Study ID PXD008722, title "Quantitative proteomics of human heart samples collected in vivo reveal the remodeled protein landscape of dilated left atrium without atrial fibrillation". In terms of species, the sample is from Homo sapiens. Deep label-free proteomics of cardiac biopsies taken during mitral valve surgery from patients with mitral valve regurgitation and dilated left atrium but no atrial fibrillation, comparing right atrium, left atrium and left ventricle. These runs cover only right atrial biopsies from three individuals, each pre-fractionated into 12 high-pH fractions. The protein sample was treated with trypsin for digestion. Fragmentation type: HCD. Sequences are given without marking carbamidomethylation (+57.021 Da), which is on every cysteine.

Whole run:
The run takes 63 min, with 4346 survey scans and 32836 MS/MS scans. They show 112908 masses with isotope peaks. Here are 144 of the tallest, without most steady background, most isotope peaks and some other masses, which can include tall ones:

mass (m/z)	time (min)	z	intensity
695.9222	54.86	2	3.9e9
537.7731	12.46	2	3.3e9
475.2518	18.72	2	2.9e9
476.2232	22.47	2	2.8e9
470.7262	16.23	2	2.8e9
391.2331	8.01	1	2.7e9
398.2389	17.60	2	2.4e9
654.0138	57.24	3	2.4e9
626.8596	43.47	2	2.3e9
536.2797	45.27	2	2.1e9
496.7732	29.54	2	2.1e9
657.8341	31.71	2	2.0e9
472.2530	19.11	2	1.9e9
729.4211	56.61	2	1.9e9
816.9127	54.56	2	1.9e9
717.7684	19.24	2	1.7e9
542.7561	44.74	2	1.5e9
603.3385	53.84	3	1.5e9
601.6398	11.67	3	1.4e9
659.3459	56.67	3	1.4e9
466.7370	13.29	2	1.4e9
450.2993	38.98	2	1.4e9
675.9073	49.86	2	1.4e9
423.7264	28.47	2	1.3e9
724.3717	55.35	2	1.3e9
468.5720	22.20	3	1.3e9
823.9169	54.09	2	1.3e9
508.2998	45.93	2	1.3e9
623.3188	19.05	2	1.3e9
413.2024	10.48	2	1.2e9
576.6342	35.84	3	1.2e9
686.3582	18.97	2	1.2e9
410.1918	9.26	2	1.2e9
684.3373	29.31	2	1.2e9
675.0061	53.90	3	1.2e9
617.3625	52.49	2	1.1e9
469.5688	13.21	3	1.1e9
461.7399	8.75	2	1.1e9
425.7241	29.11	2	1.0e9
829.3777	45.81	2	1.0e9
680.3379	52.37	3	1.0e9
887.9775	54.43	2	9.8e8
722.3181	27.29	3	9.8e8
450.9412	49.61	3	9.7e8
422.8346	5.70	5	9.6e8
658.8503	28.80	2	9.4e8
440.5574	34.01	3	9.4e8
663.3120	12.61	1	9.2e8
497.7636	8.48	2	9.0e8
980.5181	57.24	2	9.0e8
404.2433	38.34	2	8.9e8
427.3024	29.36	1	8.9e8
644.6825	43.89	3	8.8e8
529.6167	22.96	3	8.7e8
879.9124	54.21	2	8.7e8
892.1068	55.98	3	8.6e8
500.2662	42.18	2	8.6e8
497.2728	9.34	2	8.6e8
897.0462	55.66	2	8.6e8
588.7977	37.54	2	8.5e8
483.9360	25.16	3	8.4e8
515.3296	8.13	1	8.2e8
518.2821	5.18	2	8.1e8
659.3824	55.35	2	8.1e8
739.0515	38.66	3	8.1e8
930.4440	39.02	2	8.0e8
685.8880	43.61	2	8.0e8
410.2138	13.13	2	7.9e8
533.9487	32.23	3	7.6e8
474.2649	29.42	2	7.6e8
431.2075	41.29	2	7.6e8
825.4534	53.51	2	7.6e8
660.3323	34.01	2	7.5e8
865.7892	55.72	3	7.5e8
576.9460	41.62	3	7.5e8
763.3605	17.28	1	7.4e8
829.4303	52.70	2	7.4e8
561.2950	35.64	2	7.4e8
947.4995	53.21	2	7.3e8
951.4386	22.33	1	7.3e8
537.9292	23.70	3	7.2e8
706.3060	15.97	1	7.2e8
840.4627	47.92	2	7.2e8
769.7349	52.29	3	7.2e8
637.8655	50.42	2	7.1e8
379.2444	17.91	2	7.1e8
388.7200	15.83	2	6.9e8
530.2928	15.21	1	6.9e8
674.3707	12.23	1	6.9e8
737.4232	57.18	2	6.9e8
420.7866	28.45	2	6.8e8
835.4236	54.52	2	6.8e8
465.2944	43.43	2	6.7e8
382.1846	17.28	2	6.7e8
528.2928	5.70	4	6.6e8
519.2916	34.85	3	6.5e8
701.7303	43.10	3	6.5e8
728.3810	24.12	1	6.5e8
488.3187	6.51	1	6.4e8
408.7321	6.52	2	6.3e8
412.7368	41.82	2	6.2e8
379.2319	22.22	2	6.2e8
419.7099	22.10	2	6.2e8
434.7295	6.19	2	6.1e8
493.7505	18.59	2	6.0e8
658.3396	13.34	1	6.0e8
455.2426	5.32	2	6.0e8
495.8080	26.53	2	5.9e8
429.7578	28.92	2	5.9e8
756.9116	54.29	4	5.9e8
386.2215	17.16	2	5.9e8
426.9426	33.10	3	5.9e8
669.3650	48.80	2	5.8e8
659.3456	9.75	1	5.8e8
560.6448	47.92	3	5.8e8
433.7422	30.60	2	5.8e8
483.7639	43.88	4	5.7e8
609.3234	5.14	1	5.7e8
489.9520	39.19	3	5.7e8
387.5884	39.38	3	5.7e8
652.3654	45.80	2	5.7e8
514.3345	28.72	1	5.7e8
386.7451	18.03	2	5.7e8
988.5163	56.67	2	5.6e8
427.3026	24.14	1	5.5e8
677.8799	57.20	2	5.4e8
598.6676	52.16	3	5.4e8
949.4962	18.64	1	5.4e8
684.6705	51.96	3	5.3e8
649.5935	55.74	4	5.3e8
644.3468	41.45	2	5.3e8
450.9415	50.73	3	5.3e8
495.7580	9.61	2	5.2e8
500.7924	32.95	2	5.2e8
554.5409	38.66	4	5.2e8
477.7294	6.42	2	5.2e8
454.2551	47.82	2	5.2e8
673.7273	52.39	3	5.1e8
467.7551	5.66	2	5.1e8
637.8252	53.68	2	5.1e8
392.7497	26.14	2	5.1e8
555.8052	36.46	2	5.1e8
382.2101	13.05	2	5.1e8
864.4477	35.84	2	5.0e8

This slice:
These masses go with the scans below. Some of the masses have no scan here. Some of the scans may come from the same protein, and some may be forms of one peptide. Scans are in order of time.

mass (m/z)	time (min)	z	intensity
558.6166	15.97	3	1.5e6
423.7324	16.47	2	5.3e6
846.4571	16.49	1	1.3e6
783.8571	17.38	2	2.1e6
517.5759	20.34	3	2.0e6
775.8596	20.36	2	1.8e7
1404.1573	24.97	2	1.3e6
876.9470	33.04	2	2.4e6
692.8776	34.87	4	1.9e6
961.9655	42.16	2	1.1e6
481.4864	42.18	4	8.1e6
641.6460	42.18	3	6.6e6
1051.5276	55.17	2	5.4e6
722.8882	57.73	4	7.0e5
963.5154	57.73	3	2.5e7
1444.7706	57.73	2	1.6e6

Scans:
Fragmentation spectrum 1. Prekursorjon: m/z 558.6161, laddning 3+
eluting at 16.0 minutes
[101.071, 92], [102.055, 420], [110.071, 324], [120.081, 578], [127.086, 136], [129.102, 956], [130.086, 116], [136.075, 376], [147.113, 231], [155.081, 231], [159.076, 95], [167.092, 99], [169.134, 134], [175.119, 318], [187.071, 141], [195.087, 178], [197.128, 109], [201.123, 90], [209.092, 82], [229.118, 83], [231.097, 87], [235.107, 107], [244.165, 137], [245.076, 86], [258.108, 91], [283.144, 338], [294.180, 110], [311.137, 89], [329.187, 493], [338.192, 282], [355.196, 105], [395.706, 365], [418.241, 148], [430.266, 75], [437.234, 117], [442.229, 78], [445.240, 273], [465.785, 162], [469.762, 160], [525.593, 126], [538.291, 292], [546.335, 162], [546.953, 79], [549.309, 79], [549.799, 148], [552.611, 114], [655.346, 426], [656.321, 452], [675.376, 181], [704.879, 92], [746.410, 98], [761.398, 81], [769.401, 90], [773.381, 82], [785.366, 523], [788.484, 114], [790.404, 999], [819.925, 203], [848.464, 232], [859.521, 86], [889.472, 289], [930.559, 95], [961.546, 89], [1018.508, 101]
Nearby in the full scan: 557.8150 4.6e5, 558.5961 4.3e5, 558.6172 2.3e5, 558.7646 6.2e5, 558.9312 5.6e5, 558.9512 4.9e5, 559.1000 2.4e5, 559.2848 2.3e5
Labelled peaks: none
Suggested sequence: unidentified

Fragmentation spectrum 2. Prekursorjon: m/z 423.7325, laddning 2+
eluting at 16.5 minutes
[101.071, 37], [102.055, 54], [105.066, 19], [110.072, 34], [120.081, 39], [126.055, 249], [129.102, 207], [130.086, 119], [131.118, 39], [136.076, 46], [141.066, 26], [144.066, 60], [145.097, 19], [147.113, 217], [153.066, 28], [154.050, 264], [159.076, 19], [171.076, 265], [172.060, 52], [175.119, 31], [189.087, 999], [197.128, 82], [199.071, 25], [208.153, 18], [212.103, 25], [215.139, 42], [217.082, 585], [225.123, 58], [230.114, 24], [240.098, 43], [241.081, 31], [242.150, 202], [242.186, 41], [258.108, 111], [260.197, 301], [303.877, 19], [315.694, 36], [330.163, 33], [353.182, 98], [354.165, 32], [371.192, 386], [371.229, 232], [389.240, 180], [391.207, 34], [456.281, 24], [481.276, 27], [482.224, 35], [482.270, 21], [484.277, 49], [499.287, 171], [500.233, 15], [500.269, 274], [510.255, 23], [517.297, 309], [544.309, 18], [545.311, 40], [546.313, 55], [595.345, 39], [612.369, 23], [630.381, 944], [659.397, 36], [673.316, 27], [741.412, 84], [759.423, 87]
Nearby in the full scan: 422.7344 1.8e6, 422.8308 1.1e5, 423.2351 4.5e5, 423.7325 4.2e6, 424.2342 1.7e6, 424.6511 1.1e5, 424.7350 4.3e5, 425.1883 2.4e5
Labelled peaks:
y1 +K: 147.113
y2 +L: 260.197
y3 +E: 389.240
y4 +Q: 517.297
y5 +I: 630.381
y5^2: 315.694
y6 +E: 759.423
b2 +SE: 217.082
b3 +I: 330.163
y1-H2O: 129.102
y1-NH3: 130.086
y2-H2O: 242.186
y3-H2O: 371.229
y4-H2O: 499.287
y4-NH3: 500.269
y5-H2O: 612.369
y6-H2O: 741.412
b2-H2O: 199.071
a2: 189.087
int(QE-CO): 230.114
int(QE-H2O): 240.098
int(IQ): 242.150
int(QE): 258.108
int(EIQ-H2O): 353.182
int(EIQ): 371.192
int(IQEL): 484.277
int(EIQE): 500.233
imm(Q): 101.071
imm(E): 102.055
Suggested sequence: SEIQELK - very high

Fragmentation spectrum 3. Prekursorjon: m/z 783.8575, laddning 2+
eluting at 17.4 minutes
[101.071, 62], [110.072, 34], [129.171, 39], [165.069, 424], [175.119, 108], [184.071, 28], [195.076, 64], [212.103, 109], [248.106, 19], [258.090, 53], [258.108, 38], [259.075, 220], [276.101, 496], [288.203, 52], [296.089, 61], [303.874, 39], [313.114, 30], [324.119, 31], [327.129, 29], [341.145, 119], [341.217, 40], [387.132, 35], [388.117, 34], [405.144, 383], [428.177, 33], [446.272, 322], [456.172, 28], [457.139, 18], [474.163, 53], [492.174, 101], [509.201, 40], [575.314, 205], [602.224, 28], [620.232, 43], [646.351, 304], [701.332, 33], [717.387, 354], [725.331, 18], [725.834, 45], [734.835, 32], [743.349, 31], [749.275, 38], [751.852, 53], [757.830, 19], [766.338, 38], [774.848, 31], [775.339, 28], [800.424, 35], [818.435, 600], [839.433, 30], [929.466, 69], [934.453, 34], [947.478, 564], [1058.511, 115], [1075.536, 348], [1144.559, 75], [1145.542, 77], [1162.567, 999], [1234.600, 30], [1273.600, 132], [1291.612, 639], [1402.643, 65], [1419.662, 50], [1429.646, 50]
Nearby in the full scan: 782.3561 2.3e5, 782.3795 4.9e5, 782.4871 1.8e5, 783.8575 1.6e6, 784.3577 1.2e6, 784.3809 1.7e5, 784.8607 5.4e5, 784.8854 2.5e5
Labelled peaks:
y1 +R: 175.119
y2 +L: 288.203
y4 +GT: 446.272
y5 +E: 575.314
y6 +A: 646.351
y7 +A: 717.387
y8 +T: 818.435
y9 +E: 947.478
y10 +Q: 1075.536
y11 +S: 1162.567
y12 +E: 1291.612
y13 +Q: 1419.662
b2 +M(ox)Q: 276.101
b3 +E: 405.144
b4 +S: 492.174
b5 +Q: 620.232
b6 +E: 749.275
y8-H2O: 800.424
y9-H2O: 929.466
y10-NH3: 1058.511
y11-H2O: 1144.559
y11-NH3: 1145.542
y12-H2O: 1273.600
y13-NH3: 1402.643
y13-H2O^2: 701.332
b2-CH4SO: 212.103
b2-H2O: 258.090
b2-NH3: 259.075
b3-CH4SO: 341.145
b3-H2O: 387.132
b3-NH3: 388.117
b4-CH4SO: 428.177
b4-H2O: 474.163
b5-H2O: 602.224
a2: 248.106
precursor-CH4SO^2: 751.852
precursor-H2O^2: 774.848
precursor-NH3^2: 775.339
int(QE): 258.108
imm(Q): 101.071
Suggested sequence: M(ox)QESQETAAEGTLR - very high

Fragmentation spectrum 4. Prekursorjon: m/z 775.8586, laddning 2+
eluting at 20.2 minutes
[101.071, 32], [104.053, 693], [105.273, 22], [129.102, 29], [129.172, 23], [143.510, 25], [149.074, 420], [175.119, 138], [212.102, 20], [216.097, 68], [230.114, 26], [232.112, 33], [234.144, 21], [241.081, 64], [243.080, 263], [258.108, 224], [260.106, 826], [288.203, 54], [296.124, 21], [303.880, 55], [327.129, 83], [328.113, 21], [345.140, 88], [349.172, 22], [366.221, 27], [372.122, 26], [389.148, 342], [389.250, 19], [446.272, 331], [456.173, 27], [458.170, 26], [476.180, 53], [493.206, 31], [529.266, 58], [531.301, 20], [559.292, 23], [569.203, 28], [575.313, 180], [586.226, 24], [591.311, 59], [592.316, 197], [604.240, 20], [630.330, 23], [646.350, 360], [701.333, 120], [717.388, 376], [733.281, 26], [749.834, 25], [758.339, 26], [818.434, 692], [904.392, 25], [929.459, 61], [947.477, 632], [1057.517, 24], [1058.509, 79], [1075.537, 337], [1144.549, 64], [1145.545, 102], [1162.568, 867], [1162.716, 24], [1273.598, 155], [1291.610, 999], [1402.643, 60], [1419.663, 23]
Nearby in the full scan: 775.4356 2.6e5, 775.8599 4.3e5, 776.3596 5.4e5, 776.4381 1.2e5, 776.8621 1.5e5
Relative to scan 3, this peptide measures about 16.00 Da lighter. Shared peaks include that scan's y6, y7, y8, y9, y10, y11, y12 and y13. Shifted by that mass: scan 3's b2 to 260.106, b3 to 389.148, b4 to 476.180, b5 to 604.240, b6 to 733.281.
Labelled peaks:
y1 +R: 175.119
y2 +L: 288.203
y3 +T: 389.250
y4 +G: 446.272
y5 +E: 575.313
y6 +A: 646.350
y7 +A: 717.388
y8 +T: 818.434
y9 +E: 947.477
y10 +Q: 1075.537
y11 +S: 1162.568
y12 +E: 1291.610
y13 +Q: 1419.663
b2 +MQ: 260.106
b3 +E: 389.148
b4 +S: 476.180
b5 +Q: 604.240
b6 +E: 733.281
y9-H2O: 929.459
y10-H2O: 1057.517
y10-NH3: 1058.509
y10-H2O^2: 529.266
y11-H2O: 1144.549
y11-NH3: 1145.545
y12-H2O: 1273.598
y13-NH3: 1402.643
y13-H2O^2: 701.333
b2-NH3: 243.080
b3-NH3: 372.122
b4-H2O: 458.170
b5-H2O: 586.226
a2: 232.112
int(SQ): 216.097
int(QE-CO): 230.114
int(QE): 258.108
int(QES-H2O): 327.129
int(QES): 345.140
imm(Q): 101.071
imm(M): 104.053
Suggested sequence: MQESQETAAEGTLR - very high

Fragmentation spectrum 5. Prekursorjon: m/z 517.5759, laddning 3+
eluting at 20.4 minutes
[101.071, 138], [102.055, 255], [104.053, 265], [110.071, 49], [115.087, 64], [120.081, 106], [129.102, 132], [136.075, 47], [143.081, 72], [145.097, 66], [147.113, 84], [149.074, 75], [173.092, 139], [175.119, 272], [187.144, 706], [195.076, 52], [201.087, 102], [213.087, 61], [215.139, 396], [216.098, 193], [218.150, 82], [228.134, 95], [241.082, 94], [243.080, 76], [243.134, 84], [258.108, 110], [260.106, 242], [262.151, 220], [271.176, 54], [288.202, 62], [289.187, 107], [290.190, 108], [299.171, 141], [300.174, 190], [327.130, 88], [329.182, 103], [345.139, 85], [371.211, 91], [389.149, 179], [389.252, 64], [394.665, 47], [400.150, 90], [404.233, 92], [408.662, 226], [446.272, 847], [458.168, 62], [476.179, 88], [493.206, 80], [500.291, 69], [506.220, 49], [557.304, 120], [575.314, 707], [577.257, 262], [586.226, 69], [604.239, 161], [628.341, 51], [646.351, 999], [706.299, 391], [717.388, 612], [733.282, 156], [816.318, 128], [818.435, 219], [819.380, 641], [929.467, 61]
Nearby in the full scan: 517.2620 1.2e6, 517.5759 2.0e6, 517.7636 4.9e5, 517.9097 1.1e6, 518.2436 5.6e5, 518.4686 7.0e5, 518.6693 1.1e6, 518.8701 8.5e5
Same neutral mass as scan 4, in a different charge state and at about the same time. Recurring here: that scan's y1, y2, y3, y4, y5, y6, y7 and y8.
Labelled peaks:
y1 +R: 175.119
y2 +L: 288.202
y3 +T: 389.252
y4 +G: 446.272
y5 +E: 575.314
y6 +A: 646.351
y7 +A: 717.388
y8 +T: 818.435
b2 +MQ: 260.106
b3 +E: 389.149
b4 +S: 476.179
b5 +Q: 604.239
b6 +E: 733.282
y2-NH3: 271.176
y5-H2O: 557.304
y6-H2O: 628.341
y9-H2O: 929.467
b2-NH3: 243.080
b4-H2O: 458.168
b5-H2O: 586.226
b7-H2O: 816.318
int(AA-CO): 115.087
int(AA): 143.081
int(TA-CO): 145.097
int(TA): 173.092
int(TL-CO): 187.144
int(AE): 201.087
int(TL): 215.139
int(SQ): 216.098
int(QE): 258.108
int(QES-H2O): 327.130
int(QES): 345.139
imm(Q): 101.071
imm(E): 102.055
imm(M): 104.053
Suggested sequence: MQESQETAAEGTLR - very high

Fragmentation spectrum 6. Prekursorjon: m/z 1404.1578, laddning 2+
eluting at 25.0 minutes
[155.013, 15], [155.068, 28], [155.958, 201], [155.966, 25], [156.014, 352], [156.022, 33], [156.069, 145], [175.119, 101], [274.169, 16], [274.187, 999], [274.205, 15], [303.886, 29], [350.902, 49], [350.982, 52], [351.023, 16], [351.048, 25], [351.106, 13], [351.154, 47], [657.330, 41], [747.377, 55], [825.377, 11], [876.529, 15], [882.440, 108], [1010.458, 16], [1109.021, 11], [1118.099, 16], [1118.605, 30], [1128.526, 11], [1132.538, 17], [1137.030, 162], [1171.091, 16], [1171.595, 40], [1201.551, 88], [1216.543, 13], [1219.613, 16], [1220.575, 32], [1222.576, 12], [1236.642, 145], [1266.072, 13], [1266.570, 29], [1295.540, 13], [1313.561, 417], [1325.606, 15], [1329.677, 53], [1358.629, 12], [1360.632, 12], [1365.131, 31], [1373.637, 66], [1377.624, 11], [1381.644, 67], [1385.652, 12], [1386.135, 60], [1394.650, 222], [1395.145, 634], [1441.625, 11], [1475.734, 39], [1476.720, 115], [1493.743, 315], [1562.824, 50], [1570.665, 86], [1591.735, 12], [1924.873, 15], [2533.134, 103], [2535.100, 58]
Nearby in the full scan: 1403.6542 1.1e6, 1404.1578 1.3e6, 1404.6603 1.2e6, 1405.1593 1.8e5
Labelled peaks:
y1 +R: 175.119
y2 +V: 274.187
y7: 657.330
y9 +PQ: 882.440
y12 +PTR: 1236.642
y14 +QE: 1493.743
y14^2: 747.377
y22^2: 1137.030
y23^2 +E: 1201.551
y24^2 +E: 1266.072
b7: 825.377
b9 +AN: 1010.458
b12 +STD: 1313.561
b13 +Q: 1441.625
b14 +E: 1570.665
b17 +PTR: 1924.873
b24: 2533.134
y12-NH3: 1219.613
y14-H2O: 1475.734
y14-NH3: 1476.720
y15-NH3: 1591.735
y22-NH3^2: 1128.526
precursor-H2O^2: 1394.650
precursor-NH3^2: 1395.145
y24^2 isotope: 1266.570
Suggested sequence: KFEEGSFANSTDQEPTRPQPGGGDVR as its M+1 isotope - high

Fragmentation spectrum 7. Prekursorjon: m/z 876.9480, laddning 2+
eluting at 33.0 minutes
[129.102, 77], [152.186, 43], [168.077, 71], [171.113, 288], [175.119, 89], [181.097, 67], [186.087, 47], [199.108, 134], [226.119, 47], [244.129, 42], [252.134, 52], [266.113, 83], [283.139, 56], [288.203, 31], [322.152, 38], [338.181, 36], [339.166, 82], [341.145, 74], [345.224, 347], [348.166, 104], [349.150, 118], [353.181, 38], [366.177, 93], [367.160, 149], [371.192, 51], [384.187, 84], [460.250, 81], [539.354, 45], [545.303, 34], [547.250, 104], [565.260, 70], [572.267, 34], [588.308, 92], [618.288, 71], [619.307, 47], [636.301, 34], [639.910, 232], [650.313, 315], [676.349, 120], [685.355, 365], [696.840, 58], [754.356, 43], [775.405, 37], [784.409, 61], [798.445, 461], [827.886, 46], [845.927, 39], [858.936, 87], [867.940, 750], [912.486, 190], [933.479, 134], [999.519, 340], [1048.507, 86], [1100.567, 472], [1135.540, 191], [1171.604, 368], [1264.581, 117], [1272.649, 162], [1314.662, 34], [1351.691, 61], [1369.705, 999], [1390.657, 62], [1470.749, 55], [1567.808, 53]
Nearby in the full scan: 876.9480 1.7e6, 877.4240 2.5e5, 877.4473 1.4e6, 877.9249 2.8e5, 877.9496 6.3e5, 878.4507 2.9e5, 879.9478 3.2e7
Labelled peaks:
y1 +R: 175.119
y2 +L: 288.203
y3 +G: 345.224
y4 +D: 460.250
y5 +Q: 588.308
y7 +PI: 798.445
y8 +N: 912.486
y9 +S: 999.519
y10 +T: 1100.567
y11 +A: 1171.604
y12 +T: 1272.649
y13 +P: 1369.705
y13^2: 685.355
y14 +T: 1470.749
y15 +P: 1567.808
y15^2: 784.409
b2 +QG: 186.087
b3 +P: 283.139
b4 +T: 384.187
y13-H2O: 1351.691
y13-H2O^2: 676.349
y15-H2O^2: 775.405
b2-H2O: 168.077
b3-NH3: 266.113
b4-H2O: 366.177
b4-NH3: 367.160
b6-NH3: 565.260
b7-NH3: 636.301
b14-H2O: 1390.657
precursor-H2O^2: 867.940
int(GL): 171.113
int(PT-H2O): 181.097
int(PT): 199.108
int(GPTP): 353.181
int(TPTA): 371.192
int(PTATSN): 572.267
Suggested sequence: QGPTPTATSNPIQDGLR - very high

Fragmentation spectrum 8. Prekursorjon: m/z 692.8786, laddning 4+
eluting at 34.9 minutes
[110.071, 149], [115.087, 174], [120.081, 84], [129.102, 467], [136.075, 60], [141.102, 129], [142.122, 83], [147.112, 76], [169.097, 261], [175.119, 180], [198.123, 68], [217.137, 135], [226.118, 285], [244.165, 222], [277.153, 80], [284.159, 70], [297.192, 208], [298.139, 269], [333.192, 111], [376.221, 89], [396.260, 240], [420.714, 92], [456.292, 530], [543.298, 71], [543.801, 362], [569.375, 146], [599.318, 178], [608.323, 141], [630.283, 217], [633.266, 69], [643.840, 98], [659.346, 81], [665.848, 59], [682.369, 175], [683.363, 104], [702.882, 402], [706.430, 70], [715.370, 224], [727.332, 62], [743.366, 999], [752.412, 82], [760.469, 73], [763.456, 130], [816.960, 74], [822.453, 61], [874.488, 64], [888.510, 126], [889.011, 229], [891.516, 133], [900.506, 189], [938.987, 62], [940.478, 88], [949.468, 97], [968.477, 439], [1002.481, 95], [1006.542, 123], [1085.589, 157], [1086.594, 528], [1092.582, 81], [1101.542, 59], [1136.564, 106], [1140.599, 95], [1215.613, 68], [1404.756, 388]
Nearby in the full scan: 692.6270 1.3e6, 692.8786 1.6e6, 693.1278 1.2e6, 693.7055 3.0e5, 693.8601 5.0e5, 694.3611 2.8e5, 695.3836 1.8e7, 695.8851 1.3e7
Labelled peaks:
y1 +R: 175.119
y4 +PLA: 456.292
y5 +I: 569.375
y6 +H: 706.430
y7 +G: 763.456
y8 +Q: 891.516
y9 +D: 1006.542
y13: 1404.756
y13^2: 702.882
y14^2 +V: 752.412
y17^2 +PAK: 900.506
b6: 630.283
b7 +I: 743.366
b8^2 +P: 420.714
b9 +Q: 968.477
b11 +PA: 1136.564
b13^2 +KV: 682.369
b18^2: 938.987
y8-NH3: 874.488
a7: 715.370
a9: 940.478
int(PA-CO): 141.102
int(PA): 169.097
int(PQ-CO): 198.123
int(PQ): 226.118
int(PAK): 297.192
int(PAKV): 396.260
imm(H): 110.071
Suggested sequence: GERDTAIPQPAKVPTTVDQGHIPLAR as its M+1 isotope - very high

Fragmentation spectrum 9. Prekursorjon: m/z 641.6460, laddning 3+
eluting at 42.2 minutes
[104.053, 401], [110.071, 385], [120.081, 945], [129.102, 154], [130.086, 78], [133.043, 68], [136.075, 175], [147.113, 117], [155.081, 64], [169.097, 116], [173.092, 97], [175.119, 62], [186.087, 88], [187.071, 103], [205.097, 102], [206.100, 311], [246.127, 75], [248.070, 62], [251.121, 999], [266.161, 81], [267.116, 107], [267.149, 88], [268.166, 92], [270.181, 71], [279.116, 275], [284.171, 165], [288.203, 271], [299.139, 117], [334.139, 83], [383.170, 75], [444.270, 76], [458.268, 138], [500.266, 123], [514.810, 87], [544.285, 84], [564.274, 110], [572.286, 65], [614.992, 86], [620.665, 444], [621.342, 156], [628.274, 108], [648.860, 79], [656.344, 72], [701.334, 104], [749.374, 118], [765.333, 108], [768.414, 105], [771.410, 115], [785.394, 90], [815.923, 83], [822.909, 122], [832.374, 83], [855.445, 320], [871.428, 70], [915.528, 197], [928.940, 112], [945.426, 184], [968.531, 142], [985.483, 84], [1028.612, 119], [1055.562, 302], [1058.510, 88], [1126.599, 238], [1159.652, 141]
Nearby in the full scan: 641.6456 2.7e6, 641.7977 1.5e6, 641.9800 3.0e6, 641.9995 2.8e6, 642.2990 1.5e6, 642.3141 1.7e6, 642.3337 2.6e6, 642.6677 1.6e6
Labelled peaks:
y1 +K: 147.113
y2 +H: 284.171
y5 +SHL: 621.342
y6 +F: 768.414
y7 +S: 855.445
y8 +L: 968.531
y9 +S: 1055.562
y10 +A: 1126.599
y12^2 +GQ: 656.344
y14^2 +GE: 749.374
y15^2 +F: 822.909
b2 +MF: 279.116
y1-H2O: 129.102
y1-NH3: 130.086
y2-H2O: 266.161
a2: 251.121
int(GQ): 186.087
int(GE): 187.071
int(FG): 205.097
int(FGE): 334.139
imm(M): 104.053
imm(H): 110.071
imm(F): 120.081
Suggested sequence: MFFGEGQASLSFSHLHK - very high

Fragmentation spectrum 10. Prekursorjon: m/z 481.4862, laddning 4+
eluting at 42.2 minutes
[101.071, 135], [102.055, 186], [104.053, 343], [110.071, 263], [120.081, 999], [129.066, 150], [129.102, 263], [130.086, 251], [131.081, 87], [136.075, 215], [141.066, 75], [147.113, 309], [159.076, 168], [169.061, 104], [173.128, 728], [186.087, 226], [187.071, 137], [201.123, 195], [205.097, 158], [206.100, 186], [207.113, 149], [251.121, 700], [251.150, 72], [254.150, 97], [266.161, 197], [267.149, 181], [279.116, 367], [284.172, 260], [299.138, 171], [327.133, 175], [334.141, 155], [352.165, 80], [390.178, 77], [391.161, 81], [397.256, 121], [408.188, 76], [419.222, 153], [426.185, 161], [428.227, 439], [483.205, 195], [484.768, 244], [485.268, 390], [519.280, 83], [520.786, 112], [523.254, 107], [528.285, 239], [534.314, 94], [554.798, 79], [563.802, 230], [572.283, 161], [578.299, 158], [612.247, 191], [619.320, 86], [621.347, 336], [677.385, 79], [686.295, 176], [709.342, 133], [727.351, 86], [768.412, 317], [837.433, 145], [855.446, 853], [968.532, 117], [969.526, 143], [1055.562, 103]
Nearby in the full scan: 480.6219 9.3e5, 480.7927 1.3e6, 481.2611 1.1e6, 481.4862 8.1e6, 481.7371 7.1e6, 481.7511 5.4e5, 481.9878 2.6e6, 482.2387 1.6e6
The same neutral mass as scan 9, at another charge and at about the same time. Recurring here: scan 9's b2, y1, y2, y5, y6, y7, y8 and y9.
Labelled peaks:
y1 +K: 147.113
y2 +H: 284.172
y3 +L: 397.256
y4 +H: 534.314
y5 +S: 621.347
y6 +F: 768.412
y7 +S: 855.446
y7^2: 428.227
y8 +L: 968.532
y8^2: 484.768
y9 +S: 1055.562
y9^2: 528.285
y10^2 +A: 563.802
b2 +MF: 279.116
b3 +F: 426.185
b4 +G: 483.205
b5 +E: 612.247
y1-H2O: 129.102
y1-NH3: 130.086
y2-H2O: 266.161
y7-H2O: 837.433
y7-H2O^2: 419.222
y9-H2O^2: 519.280
y10-H2O^2: 554.798
y11-NH3^2: 619.320
a2: 251.121
int(AS-CO): 131.081
int(AS-H2O): 141.066
int(AS): 159.076
int(GE-H2O): 169.061
int(SL-CO): 173.128
int(GQ): 186.087
int(GE): 187.071
int(SL): 201.123
int(FG): 205.097
int(HL): 251.150
int(FGE): 334.141
int(FFG): 352.165
int(FGEG): 391.161
imm(Q): 101.071
imm(E): 102.055
imm(M): 104.053
imm(H): 110.071
imm(F): 120.081
Suggested sequence: MFFGEGQASLSFSHLHK - very high

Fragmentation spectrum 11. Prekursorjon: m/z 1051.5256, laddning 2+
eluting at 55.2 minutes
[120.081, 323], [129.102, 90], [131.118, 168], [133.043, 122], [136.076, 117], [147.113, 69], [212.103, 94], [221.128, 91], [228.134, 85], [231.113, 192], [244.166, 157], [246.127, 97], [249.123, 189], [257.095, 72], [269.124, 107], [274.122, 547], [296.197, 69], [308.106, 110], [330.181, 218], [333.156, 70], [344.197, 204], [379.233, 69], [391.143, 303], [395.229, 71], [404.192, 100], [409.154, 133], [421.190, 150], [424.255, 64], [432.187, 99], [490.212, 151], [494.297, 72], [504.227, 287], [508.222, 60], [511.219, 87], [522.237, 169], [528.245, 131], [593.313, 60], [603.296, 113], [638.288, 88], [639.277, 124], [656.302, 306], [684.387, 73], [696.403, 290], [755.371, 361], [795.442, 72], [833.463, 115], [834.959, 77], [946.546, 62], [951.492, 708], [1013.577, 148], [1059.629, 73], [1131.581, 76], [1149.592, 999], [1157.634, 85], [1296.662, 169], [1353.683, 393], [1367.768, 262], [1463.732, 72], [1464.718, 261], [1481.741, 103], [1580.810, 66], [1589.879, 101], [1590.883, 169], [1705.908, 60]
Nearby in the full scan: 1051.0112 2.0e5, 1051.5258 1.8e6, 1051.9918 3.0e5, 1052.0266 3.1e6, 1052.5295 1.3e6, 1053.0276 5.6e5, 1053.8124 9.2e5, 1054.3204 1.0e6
Labelled peaks:
y1 +K: 147.113
y3 +W(diox)Y: 528.245
y4 +Q: 656.302
y5 +V: 755.371
y7 +PV: 951.492
y9 +PT: 1149.592
y10 +F: 1296.662
y11 +G: 1353.683
y12 +Q: 1481.741
y13 +V: 1580.810
b2 +LC: 274.122
b3 +F: 421.190
b4 +T: 522.237
y1-H2O: 129.102
y3-NH3: 511.219
y4-NH3: 639.277
y9-H2O: 1131.581
y12-H2O: 1463.732
y12-NH3: 1464.718
b4-H2O: 504.227
b5-H2O: 603.296
a2: 246.127
int(FT-CO): 221.128
int(VQ): 228.134
int(FT-H2O): 231.113
int(FT): 249.123
int(PVV): 296.197
int(CF): 308.106
int(QGF): 333.156
int(CFT-H2O): 391.143
int(PTPV): 395.229
int(CFT): 409.154
int(PVVQ): 424.255
int(PTPVV): 494.297
int(CFTV): 508.222
imm(F): 120.081
imm(C(cam)): 133.043
imm(Y): 136.076
Suggested sequence: LCFTVQGFPTPVVQW(diox)YK - high

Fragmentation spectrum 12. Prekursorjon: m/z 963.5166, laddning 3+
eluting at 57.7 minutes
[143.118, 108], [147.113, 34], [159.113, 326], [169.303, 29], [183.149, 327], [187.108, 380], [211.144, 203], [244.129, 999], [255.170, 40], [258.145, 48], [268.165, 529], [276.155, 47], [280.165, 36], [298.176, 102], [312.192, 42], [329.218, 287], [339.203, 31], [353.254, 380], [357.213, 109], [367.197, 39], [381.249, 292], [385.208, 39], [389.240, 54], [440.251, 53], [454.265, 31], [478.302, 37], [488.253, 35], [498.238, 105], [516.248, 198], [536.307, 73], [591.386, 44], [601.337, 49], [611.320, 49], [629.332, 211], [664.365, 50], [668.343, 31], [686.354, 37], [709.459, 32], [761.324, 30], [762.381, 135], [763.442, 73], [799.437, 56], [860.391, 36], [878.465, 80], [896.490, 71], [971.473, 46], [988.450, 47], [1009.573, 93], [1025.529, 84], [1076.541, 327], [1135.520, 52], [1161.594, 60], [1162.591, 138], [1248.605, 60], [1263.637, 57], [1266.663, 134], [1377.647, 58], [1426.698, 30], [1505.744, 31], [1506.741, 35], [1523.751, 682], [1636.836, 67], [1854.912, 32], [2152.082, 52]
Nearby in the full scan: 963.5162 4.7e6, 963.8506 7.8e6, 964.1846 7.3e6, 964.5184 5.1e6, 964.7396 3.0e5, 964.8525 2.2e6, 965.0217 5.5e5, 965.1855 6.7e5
Labelled peaks:
y1 +K: 147.113
y2 +E: 276.155
y3 +L: 389.240
y4 +F: 536.307
y5 +Q: 664.365
y7 +DV: 878.465
y8 +F: 1025.529
y9 +H: 1162.591
y10 +T: 1263.637
y11 +Y: 1426.698
y12 +P: 1523.751
y12^2: 762.381
y13 +I: 1636.836
y15 +SM: 1854.912
y16^2 +S: 971.473
y18 +PL: 2152.082
y18^2: 1076.541
y20^2 +GL: 1161.594
y22^2 +PI: 1266.663
b2 +SV: 187.108
b3 +G: 244.129
b4 +L: 357.213
b5 +P: 454.265
y2-H2O: 258.145
y12-H2O: 1505.744
b4-H2O: 339.203
a2: 159.113
a4: 329.218
int(LP-CO): 183.149
int(LP): 211.144
int(GLP): 268.165
int(PLS-H2O): 280.165
int(PLS): 298.176
int(GLPI): 381.249
int(PLSS): 385.208
int(PIGLP): 478.302
int(PLSSM): 516.248
int(PIGLPL): 591.386
int(PLSSMI): 629.332
int(PYTHFD): 761.324
y12-H2O isotope: 1506.741
Suggested sequence: SVGLPIGLPLSSMIPYTHFDVQFLEK - very high

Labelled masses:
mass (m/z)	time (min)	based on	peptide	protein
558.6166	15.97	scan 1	no label	-
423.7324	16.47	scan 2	SEIQELK	XIRP1
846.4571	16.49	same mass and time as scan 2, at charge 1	SEIQELK	XIRP1
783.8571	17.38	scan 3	M(ox)QESQETAAEGTLR	XIRP1
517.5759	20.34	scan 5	MQESQETAAEGTLR	XIRP1
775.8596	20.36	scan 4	MQESQETAAEGTLR	XIRP1
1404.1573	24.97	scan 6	KFEEGSFANSTDQEPTRPQPGGGDVR as its M+1 isotope	XIRP1
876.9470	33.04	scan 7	QGPTPTATSNPIQDGLR	XIRP1
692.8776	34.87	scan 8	GERDTAIPQPAKVPTTVDQGHIPLAR as its M+1 isotope	XIRP1
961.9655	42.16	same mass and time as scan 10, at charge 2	MFFGEGQASLSFSHLHK	MYOM2
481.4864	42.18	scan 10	MFFGEGQASLSFSHLHK	MYOM2
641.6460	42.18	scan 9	MFFGEGQASLSFSHLHK	MYOM2
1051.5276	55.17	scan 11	LCFTVQGFPTPVVQW(diox)YK	MYOM2
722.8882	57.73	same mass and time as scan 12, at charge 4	SVGLPIGLPLSSMIPYTHFDVQFLEK	MYOM2
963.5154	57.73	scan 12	SVGLPIGLPLSSMIPYTHFDVQFLEK	MYOM2
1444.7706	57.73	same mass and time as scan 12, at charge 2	SVGLPIGLPLSSMIPYTHFDVQFLEK	MYOM2

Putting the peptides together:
- Scans 2, 3, 4, 5, 6, 7 and 8: 5 peptides of Xin actin-binding repeat-containing protein 1 (XIRP1, Q702N8). These scans cover residues 129-154, 219-225, 763-776, 1078-1094 and 1364-1389 of its 1843 residues.
- Scans 9, 10, 11 and 12: 3 peptides of Myomesin-2 (MYOM2, P54296). These scans cover residues 173-189, 258-283 and 331-347 of its 1465 residues.